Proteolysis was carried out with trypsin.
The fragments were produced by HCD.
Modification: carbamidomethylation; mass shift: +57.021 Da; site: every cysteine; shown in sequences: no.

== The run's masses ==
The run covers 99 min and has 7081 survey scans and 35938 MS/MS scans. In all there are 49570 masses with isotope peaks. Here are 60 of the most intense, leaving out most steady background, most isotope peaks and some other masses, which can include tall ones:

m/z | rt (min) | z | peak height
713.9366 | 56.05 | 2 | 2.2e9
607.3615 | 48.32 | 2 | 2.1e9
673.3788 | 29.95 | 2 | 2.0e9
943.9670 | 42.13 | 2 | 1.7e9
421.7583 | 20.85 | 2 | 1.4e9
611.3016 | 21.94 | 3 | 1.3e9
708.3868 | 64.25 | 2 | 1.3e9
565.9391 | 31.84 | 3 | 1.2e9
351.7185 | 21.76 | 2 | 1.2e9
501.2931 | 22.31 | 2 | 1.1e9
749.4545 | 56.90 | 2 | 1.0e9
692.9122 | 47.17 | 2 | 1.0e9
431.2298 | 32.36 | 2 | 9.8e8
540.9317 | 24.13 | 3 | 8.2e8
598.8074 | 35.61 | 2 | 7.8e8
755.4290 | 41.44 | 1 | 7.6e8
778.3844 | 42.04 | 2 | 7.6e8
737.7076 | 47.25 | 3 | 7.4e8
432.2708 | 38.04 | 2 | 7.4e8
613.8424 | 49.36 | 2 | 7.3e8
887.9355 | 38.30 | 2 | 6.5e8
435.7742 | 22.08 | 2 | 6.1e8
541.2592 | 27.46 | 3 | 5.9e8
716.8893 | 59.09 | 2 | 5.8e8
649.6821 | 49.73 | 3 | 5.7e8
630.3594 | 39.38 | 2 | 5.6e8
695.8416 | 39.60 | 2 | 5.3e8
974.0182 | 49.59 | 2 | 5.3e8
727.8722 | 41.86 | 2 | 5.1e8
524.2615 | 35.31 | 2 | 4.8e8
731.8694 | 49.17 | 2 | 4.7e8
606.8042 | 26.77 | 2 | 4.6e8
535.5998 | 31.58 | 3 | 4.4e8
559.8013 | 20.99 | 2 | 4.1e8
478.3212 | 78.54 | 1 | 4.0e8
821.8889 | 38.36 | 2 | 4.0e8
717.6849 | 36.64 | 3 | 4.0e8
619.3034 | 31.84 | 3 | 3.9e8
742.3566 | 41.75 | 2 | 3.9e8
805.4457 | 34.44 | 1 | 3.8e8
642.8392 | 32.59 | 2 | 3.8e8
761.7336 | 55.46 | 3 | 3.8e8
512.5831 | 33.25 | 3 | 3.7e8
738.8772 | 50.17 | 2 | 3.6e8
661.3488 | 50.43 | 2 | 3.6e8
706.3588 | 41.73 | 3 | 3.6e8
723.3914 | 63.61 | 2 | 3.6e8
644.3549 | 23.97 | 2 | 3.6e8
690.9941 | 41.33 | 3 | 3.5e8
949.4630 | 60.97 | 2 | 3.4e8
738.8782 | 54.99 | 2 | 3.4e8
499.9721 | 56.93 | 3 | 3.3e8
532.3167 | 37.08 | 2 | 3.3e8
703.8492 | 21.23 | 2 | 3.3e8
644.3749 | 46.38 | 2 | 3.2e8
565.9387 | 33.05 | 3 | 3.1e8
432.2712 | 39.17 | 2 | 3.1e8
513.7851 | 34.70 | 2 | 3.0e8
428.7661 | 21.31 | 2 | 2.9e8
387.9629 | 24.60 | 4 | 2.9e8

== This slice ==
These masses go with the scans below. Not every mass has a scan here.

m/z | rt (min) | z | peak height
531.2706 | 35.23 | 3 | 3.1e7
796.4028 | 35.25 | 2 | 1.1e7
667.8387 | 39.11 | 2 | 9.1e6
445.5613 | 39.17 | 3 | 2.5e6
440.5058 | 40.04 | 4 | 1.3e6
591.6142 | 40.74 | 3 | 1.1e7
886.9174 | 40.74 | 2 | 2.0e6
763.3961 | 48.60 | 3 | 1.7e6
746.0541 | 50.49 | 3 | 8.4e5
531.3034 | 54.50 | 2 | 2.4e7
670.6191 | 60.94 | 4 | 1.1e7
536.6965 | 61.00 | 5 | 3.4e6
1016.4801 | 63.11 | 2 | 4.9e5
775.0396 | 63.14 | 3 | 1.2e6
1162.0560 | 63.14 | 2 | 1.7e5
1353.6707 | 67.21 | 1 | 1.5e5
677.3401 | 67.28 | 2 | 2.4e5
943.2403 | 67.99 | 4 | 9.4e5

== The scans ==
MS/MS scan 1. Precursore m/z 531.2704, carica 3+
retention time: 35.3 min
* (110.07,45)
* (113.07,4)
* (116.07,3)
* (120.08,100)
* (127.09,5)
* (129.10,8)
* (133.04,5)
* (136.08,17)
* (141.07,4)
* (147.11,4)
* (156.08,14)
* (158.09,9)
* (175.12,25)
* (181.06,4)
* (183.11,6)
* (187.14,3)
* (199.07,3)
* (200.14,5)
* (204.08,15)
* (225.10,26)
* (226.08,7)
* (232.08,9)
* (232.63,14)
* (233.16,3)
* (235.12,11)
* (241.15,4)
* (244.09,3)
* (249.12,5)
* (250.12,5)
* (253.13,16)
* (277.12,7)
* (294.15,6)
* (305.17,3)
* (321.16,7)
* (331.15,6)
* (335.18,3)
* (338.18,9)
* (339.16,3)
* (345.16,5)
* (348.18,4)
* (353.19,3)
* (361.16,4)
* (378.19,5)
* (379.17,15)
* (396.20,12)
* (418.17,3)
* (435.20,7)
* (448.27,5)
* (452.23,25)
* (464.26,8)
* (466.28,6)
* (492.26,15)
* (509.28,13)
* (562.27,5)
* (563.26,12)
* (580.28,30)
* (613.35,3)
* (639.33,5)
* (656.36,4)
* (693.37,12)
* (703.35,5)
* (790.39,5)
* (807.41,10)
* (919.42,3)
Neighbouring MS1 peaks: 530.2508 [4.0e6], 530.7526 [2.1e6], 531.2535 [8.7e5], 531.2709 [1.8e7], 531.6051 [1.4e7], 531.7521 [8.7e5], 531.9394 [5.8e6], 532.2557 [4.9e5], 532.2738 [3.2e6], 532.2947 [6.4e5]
Interpreted peaks:
120.08,imm. F
110.07,imm. H
452.23,int. QVSH
492.26,y4-NH3
509.28,y4
807.41,b7
338.18,b3-H2O
129.10,y1-H2O
277.12,y2-NH3
294.15,y2
200.14,a2
790.39,b7-NH3
639.33,y5-NH3
656.36,y5
147.11,y1
919.42,b8-NH3
339.16,b3-NH3
Top candidate: NIQVSHQEFSKM[Oxidation]K (prob. 90%)

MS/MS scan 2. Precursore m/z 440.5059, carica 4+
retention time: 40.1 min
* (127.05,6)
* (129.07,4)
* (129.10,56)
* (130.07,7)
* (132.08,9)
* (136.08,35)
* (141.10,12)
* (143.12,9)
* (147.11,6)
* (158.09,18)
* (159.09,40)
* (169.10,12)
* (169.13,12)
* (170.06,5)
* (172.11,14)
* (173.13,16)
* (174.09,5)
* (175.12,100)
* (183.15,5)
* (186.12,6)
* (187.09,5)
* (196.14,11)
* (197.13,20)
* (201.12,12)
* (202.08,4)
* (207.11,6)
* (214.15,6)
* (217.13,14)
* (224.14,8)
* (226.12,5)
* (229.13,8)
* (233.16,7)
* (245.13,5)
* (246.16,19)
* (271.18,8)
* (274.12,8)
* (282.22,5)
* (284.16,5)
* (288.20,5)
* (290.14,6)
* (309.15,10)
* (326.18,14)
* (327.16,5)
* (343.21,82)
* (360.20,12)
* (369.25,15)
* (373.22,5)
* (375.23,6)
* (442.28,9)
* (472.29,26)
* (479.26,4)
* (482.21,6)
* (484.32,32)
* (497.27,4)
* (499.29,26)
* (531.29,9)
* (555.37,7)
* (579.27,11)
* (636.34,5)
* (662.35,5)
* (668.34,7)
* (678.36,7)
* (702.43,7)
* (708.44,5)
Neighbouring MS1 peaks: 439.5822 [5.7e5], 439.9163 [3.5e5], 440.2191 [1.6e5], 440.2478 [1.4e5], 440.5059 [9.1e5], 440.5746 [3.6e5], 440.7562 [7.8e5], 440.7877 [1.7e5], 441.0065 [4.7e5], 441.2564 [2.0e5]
Interpreted peaks:
175.12,y1
343.21,y3
246.16,y2
158.09,y1-NH3
172.11,y3^2
326.18,y3-NH3
442.28,y4
229.13,y2-NH3
224.14,b2-H2O
555.37,y5
668.34,b6-NH3
702.43,y6
214.15,a2
373.22,int. PFK
Top candidate: QLKSNNPFKFLVPAR (prob. 90%)

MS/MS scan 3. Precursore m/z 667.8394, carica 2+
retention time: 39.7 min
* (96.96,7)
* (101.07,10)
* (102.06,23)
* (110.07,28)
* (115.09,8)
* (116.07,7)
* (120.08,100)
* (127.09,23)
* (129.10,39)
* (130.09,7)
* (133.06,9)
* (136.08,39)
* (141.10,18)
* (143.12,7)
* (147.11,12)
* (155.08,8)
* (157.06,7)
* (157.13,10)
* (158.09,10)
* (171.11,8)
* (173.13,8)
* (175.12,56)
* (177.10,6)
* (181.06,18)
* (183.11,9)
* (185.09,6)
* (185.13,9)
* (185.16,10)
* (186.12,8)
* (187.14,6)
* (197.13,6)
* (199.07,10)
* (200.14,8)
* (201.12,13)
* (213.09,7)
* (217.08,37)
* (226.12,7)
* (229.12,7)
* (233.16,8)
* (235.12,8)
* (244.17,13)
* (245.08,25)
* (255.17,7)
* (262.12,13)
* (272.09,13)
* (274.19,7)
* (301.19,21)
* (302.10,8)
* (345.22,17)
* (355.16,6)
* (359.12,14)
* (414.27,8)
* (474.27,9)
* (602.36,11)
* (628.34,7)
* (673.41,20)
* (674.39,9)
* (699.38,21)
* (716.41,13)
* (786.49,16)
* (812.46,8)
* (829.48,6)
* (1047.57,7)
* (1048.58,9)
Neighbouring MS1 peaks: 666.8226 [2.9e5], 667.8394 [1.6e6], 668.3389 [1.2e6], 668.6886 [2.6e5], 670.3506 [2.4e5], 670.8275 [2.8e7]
Interpreted peaks:
120.08,imm. F
175.12,y1
217.08,a2
245.08,b2
102.06,imm. E
699.38,y6-NH3
345.22,y3
359.12,b4
262.12,int. GGF
716.41,y6
158.09,y1-NH3
474.27,y4
812.46,y7-NH3
302.10,b3
628.34,y5-NH3
274.19,y2
829.48,y7
Top candidate: DEGGFLAK[Carbamyl]EAVR (prob. 85%)

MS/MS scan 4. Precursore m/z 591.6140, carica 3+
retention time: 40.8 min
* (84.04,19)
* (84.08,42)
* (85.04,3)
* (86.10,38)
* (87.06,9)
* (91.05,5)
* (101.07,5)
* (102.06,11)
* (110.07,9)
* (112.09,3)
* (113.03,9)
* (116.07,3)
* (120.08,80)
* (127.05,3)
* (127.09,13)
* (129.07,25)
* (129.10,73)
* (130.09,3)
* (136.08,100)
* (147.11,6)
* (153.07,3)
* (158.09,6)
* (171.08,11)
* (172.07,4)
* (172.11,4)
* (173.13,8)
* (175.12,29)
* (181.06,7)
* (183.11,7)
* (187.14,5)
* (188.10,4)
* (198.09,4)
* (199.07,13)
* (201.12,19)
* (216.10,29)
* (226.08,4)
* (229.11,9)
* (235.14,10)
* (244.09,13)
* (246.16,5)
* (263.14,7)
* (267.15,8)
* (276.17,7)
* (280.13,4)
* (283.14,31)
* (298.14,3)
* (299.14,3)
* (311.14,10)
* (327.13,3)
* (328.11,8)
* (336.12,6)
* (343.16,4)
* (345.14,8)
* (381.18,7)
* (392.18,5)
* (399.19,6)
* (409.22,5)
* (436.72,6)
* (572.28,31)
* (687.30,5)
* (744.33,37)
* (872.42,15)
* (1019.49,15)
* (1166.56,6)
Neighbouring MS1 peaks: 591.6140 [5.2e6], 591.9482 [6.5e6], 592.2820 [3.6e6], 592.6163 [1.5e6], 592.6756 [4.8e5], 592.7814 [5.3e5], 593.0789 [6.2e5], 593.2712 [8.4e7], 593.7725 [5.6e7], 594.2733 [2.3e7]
Interpreted peaks:
136.08,imm. Y
120.08,imm. F
84.08,imm. K-NH3
744.33,y6
283.14,int. YF-CO
572.28,y4
216.10,b2
175.12,y1
84.04,imm. E-H2O
872.42,y7
1019.49,y8
199.07,b2-NH3
244.09,int. NE
102.06,imm. E
311.14,int. YF
235.14,int. VY-CO
87.06,imm. N
345.14,b3
328.11,b3-NH3
263.14,int. VY
276.17,int. FK
158.09,y1-NH3
436.72,y7^2
1166.56,y9
336.12,int. GDY
246.16,y2
687.30,y5
409.22,y3
198.09,b2-H2O
343.16,int. NEV
188.10,a2
226.08,int. NE-H2O
327.13,b3-H2O
112.09,imm. R-NH3
Top candidate: TNEVYFFKGDYYAR (prob. 99%)

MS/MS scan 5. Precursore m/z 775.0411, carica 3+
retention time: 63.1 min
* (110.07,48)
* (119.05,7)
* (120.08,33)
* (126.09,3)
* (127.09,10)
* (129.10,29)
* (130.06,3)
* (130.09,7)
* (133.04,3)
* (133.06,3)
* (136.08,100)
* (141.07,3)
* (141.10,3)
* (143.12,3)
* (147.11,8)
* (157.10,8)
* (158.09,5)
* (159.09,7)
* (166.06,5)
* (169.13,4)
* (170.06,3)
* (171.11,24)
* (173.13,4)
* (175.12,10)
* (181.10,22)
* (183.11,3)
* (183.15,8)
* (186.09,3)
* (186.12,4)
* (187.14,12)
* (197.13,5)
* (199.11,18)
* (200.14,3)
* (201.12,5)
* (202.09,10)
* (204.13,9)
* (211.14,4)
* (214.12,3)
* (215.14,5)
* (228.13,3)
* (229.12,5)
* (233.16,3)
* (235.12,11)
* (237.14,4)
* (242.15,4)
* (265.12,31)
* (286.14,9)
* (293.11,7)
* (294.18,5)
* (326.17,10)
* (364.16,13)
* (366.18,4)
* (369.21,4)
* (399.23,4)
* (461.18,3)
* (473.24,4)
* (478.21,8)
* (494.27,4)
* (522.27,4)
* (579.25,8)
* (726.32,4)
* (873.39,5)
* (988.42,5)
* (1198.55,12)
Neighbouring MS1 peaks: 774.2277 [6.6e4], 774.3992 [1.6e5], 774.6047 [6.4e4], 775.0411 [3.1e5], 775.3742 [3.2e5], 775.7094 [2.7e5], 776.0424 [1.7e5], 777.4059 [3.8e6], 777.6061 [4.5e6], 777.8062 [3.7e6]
Interpreted peaks:
136.08,imm. Y
110.07,imm. H
120.08,imm. F
265.12,a2
129.10,y1-H2O
171.11,int. IG
181.10,int. PT-H2O
199.11,int. PT
364.16,y3
187.14,int. TI-CO
1198.55,y10
235.12,int. HP
326.17,int. PLD
204.13,y2
286.14,int. GVE
147.11,y1
157.10,int. GV
183.15,int. PL-CO
478.21,y4
579.25,y5
130.09,y1-NH3
293.11,b2
215.14,int. TI
229.12,int. VE
197.13,int. TI-H2O
201.12,int. VE-CO
873.39,y7
988.42,y8
211.14,int. PL
726.32,y6
237.14,int. VH
186.12,y2-H2O
366.18,int. EVH
369.21,int. PTIG
473.24,int. PLDF
399.23,int. IGVE
461.18,y4-NH3
133.04,imm. C(cam)
143.12,int. IG-CO
Top candidate: YEPTIGVEVHPLDFFTNCGK (prob. 99%)

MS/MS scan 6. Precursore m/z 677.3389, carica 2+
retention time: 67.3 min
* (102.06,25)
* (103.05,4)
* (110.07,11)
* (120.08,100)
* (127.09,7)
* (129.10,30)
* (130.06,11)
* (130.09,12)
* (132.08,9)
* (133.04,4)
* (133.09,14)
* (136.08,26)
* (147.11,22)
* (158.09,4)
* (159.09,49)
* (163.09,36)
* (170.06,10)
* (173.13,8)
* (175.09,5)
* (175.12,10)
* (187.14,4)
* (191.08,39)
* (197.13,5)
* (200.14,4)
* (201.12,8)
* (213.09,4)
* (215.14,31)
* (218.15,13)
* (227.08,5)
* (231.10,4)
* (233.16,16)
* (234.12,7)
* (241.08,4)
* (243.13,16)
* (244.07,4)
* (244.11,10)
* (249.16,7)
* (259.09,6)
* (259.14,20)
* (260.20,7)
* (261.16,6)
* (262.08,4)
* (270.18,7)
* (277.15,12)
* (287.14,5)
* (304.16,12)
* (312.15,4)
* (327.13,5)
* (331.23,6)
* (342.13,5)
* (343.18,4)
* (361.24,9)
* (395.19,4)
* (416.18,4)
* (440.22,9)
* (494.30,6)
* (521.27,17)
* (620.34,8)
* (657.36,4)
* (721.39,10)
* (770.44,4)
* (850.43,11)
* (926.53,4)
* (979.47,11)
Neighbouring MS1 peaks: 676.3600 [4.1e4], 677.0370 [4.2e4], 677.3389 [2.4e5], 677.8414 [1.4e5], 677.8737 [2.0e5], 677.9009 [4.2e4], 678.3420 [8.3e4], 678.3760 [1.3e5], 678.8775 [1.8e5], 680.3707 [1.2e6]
Interpreted peaks:
120.08,imm. F
129.10,y1-H2O
102.06,imm. E
147.11,y1
521.27,y4
130.09,y1-NH3
979.47,y8
850.43,y7
244.11,b2-H2O
721.39,y6
361.24,y3
620.34,y5
234.12,a2
260.20,y2
133.04,imm. C(cam)
Top candidate: NFLEETVCTLK (prob. 99%)

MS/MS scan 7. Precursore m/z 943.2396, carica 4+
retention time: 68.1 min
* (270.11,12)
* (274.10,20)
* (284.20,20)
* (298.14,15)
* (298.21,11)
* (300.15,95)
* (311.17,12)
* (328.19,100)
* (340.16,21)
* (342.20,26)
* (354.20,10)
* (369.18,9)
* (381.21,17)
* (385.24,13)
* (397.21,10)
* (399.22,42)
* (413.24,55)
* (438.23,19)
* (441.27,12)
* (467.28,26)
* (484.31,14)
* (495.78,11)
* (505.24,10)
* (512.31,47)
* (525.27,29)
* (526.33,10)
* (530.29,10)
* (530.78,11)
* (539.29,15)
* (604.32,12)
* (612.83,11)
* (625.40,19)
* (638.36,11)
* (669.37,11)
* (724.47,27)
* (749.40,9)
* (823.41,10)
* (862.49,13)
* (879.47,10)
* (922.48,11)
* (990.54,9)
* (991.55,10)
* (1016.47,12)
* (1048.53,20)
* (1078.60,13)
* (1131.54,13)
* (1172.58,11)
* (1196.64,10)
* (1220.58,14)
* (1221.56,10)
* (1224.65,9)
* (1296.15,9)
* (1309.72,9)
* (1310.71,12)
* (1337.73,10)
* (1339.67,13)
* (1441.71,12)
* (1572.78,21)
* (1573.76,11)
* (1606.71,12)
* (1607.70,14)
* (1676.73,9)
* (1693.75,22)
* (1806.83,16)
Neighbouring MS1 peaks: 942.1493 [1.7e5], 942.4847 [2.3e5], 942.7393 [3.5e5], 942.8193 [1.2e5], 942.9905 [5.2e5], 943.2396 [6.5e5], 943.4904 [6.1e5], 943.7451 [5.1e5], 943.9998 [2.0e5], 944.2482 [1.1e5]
Interpreted peaks: none
Top candidate: unknown

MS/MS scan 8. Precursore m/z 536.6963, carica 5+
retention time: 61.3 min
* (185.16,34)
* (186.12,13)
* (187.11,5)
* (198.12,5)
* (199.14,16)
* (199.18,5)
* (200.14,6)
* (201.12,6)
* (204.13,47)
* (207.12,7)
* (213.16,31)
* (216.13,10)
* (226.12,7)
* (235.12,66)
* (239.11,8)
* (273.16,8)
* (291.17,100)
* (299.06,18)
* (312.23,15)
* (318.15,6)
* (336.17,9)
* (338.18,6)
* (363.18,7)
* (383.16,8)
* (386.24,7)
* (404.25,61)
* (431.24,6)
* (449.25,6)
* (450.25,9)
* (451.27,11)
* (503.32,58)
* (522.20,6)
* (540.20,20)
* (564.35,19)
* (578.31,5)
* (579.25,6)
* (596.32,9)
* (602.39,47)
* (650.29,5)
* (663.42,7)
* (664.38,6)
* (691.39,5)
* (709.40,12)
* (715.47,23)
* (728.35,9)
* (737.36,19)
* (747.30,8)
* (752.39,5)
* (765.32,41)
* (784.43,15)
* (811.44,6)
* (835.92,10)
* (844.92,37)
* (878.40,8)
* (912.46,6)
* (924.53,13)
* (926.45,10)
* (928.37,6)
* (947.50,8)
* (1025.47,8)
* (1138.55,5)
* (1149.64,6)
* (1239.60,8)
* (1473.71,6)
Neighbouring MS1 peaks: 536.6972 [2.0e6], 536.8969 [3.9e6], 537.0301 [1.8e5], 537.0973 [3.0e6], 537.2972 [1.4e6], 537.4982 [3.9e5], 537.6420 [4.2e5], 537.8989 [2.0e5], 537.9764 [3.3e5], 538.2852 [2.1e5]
Interpreted peaks:
291.17,y3
235.12,int. PH
404.25,y4
503.32,y5
204.13,y2
602.39,y6
844.92,b15^2
185.16,int. LV-CO
213.16,int. LV
715.47,y7
199.14,int. VV
312.23,int. LVV
186.12,y2-H2O
924.53,b8
709.40,int. PHTIFL
216.13,b2
926.45,b16^2
835.92,b15-H2O^2
336.17,int. PHT
596.32,int. PHTIF
450.25,b4
273.16,y3-H2O
239.11,int. HT
363.18,int. PQH
207.12,int. PH-CO
386.24,y4-H2O
226.12,int. PQ
201.12,int. LS
449.25,int. PHTI
318.15,int. PHT-H2O
579.25,int. PQHTD
664.38,b6
811.44,b7
1149.64,b10
198.12,b2-H2O
187.11,y2-NH3
650.29,int. PQHTDA
Top candidate: SKPHTIFLPQHTDADYILVVLSGK (prob. 99%)

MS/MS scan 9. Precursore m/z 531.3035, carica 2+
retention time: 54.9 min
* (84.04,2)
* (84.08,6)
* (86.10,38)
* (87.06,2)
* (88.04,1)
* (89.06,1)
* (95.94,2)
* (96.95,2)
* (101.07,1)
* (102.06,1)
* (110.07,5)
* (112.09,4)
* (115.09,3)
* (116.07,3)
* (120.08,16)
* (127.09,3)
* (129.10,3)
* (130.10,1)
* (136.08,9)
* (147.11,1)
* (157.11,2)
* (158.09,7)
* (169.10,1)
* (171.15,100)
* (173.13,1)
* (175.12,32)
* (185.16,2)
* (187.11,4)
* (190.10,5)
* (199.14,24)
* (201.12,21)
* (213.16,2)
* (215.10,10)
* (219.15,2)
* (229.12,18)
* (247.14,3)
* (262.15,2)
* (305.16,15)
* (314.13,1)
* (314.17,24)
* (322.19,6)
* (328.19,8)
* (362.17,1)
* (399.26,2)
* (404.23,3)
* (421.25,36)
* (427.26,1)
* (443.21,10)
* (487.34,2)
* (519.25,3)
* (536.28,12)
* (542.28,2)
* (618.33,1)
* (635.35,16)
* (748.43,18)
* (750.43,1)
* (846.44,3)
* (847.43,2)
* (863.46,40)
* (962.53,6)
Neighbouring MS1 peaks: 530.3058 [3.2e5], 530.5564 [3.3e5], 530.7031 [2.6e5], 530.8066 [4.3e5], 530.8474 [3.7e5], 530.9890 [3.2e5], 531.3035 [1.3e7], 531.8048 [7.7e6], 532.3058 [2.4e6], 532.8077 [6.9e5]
Interpreted peaks:
171.15,a2
863.46,y7
86.10,imm. L/I
421.25,y3
175.12,y1
314.17,b3
199.14,b2
201.12,int. DI-CO
748.43,y6
229.12,int. DI
635.35,y5
120.08,imm. F
305.16,y2-NH3
536.28,y4
443.21,int. DIVD
215.10,int. VD
328.19,int. VDI
158.09,y1-NH3
962.53,y8
322.19,y2
112.09,imm. R-NH3
187.11,int. VD-CO
519.25,y4-NH3
404.23,y3-NH3
247.14,int. VF
846.44,y7-NH3
399.26,a4
219.15,int. VF-CO
185.16,int. IV-CO
157.11,y1-H2O
213.16,int. IV
618.33,y5-NH3
88.04,imm. D
427.26,b4
362.17,int. DVF
Top candidate: VVDIVDVFR (prob. 99%)

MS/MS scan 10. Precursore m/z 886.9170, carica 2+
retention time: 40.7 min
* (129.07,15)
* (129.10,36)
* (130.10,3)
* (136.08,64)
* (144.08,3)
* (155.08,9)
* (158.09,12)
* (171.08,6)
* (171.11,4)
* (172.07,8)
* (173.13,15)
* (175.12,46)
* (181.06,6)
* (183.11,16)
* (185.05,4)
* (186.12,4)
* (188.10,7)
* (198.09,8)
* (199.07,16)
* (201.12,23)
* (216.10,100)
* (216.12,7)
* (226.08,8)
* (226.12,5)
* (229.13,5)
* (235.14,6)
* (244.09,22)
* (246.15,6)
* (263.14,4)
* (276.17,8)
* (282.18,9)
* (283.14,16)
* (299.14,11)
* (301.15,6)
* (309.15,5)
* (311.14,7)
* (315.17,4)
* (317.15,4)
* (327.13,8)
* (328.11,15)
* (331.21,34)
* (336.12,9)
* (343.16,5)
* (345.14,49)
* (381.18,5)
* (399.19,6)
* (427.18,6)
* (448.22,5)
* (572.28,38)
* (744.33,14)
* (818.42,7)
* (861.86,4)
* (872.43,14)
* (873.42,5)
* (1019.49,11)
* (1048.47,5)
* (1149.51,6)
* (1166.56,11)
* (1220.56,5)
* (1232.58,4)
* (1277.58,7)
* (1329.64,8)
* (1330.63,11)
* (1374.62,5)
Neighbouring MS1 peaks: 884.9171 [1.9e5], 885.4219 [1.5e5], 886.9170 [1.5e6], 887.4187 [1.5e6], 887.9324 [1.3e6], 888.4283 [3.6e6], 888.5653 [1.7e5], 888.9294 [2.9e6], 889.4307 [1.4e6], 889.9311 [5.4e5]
The same neutral mass as scan 4, at another charge and at about the same time. Shared peaks include scan 4's b3, y1, y2, y4, y6, y7, y8 and y9.
Interpreted peaks:
216.10,b2
136.08,imm. Y
345.14,b3
175.12,y1
572.28,y4
244.09,int. NE
199.07,b2-NH3
283.14,int. YF-CO
328.11,b3-NH3
872.43,y7
744.33,y6
158.09,y1-NH3
1019.49,y8
1166.56,y9
336.12,int. GDY
226.08,int. NE-H2O
1329.64,y10
327.13,b3-H2O
198.09,b2-H2O
276.17,int. FK
311.14,int. YF
188.10,a2
427.18,b4-NH3
246.15,y2
301.15,int. KGD
235.14,int. VY-CO
343.16,int. NEV
229.13,y2-NH3
448.22,int. FKGD
186.12,int. KG
317.15,a3
263.14,int. VY
Top candidate: TNEVYFFKGDYYAR (prob. 99%)

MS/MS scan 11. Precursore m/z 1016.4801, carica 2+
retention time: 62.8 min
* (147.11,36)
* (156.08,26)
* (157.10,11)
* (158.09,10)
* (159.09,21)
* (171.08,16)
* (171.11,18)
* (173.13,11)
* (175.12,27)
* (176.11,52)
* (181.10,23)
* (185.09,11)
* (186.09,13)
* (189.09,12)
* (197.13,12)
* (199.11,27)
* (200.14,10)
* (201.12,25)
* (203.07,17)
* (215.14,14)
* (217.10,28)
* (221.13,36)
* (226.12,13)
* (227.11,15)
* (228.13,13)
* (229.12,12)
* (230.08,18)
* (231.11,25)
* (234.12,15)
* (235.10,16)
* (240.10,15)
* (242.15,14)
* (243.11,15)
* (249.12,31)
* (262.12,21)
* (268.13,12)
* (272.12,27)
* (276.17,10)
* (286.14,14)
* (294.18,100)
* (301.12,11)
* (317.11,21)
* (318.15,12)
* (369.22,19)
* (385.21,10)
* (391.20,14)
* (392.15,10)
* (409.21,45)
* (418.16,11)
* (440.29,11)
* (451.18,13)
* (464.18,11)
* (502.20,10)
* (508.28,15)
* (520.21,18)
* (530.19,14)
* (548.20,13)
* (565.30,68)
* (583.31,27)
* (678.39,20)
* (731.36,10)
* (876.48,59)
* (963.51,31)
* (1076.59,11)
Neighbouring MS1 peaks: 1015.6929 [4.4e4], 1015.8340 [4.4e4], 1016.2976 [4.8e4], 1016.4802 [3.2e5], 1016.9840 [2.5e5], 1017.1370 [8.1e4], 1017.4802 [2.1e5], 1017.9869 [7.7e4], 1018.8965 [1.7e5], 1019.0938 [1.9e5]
Interpreted peaks:
294.18,y2
565.30,y5
876.48,y8
409.21,y3
147.11,y1
221.13,a2
249.12,b2
963.51,y9
272.12,int. GVD
583.31,int. PTIGVD
231.11,b2-H2O
317.11,int. SDN
678.39,y6
369.22,int. PTIG
508.28,y4
286.14,int. SPT
391.20,y3-H2O
548.20,b5-NH3
451.18,b4
268.13,int. SPT-H2O
318.15,b3-H2O
418.16,int. TSDN
1076.59,y10
464.18,int. SDNF
385.21,int. IGVD
276.17,y2-H2O
Top candidate: FTSDNFEDLSPTIGVDFK (prob. 99%)

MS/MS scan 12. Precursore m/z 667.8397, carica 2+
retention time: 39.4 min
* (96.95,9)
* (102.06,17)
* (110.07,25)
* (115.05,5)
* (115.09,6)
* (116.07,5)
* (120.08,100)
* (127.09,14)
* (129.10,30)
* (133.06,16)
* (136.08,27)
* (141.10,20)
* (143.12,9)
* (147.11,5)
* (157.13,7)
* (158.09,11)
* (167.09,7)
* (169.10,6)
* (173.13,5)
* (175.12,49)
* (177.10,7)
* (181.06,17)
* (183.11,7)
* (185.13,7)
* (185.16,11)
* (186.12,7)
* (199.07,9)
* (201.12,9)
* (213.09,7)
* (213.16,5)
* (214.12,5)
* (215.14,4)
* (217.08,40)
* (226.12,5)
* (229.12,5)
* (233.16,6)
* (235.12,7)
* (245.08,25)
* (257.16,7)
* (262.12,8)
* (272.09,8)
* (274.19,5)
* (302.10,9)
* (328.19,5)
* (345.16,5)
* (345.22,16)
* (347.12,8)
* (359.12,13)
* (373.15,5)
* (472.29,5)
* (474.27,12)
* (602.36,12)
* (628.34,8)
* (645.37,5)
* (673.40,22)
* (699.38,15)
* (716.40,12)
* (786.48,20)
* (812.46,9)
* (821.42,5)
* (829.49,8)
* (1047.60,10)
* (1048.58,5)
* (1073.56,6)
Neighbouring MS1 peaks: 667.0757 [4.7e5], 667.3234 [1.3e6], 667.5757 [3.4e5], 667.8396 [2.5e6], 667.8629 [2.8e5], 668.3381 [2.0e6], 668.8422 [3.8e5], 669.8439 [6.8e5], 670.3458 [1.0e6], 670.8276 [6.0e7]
The same precursor as scan 3 and at about the same time. The peaks in common include scan 3's b3, b4, y1, y2, y3, y4, y6 and y7.
Interpreted peaks:
120.08,imm. F
175.12,y1
217.08,a2
245.08,b2
102.06,imm. E
345.22,y3
699.38,y6-NH3
359.12,b4
716.40,y6
474.27,y4
158.09,y1-NH3
812.46,y7-NH3
302.10,b3
262.12,int. GGF
628.34,y5-NH3
829.49,y7
185.13,int. LA
157.13,int. LA-CO
257.16,y2-NH3
1073.56,y10-NH3
274.19,y2
328.19,y3-NH3
645.37,y5
115.05,int. GG
Top candidate: DEGGFLAK[Carbamyl]EAVR (prob. 85%)

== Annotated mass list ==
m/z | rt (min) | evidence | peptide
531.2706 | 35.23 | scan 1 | NIQVSHQEFSKM[Oxidation]K
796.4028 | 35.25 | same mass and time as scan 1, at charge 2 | NIQVSHQEFSKM[Oxidation]K
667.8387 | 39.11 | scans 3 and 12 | DEGGFLAK[Carbamyl]EAVR
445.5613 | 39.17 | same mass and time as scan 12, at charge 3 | DEGGFLAK[Carbamyl]EAVR
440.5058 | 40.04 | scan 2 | QLKSNNPFKFLVPAR
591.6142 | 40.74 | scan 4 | TNEVYFFKGDYYAR
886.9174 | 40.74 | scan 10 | TNEVYFFKGDYYAR
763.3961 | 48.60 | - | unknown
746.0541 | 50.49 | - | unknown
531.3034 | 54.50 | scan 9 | VVDIVDVFR
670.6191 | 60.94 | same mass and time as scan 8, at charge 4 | SKPHTIFLPQHTDADYILVVLSGK
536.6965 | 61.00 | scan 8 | SKPHTIFLPQHTDADYILVVLSGK
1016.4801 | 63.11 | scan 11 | FTSDNFEDLSPTIGVDFK
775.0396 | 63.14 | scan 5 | YEPTIGVEVHPLDFFTNCGK
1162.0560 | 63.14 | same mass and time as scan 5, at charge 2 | YEPTIGVEVHPLDFFTNCGK
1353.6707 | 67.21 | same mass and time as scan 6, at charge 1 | NFLEETVCTLK
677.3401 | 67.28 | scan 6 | NFLEETVCTLK
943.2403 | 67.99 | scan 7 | unknown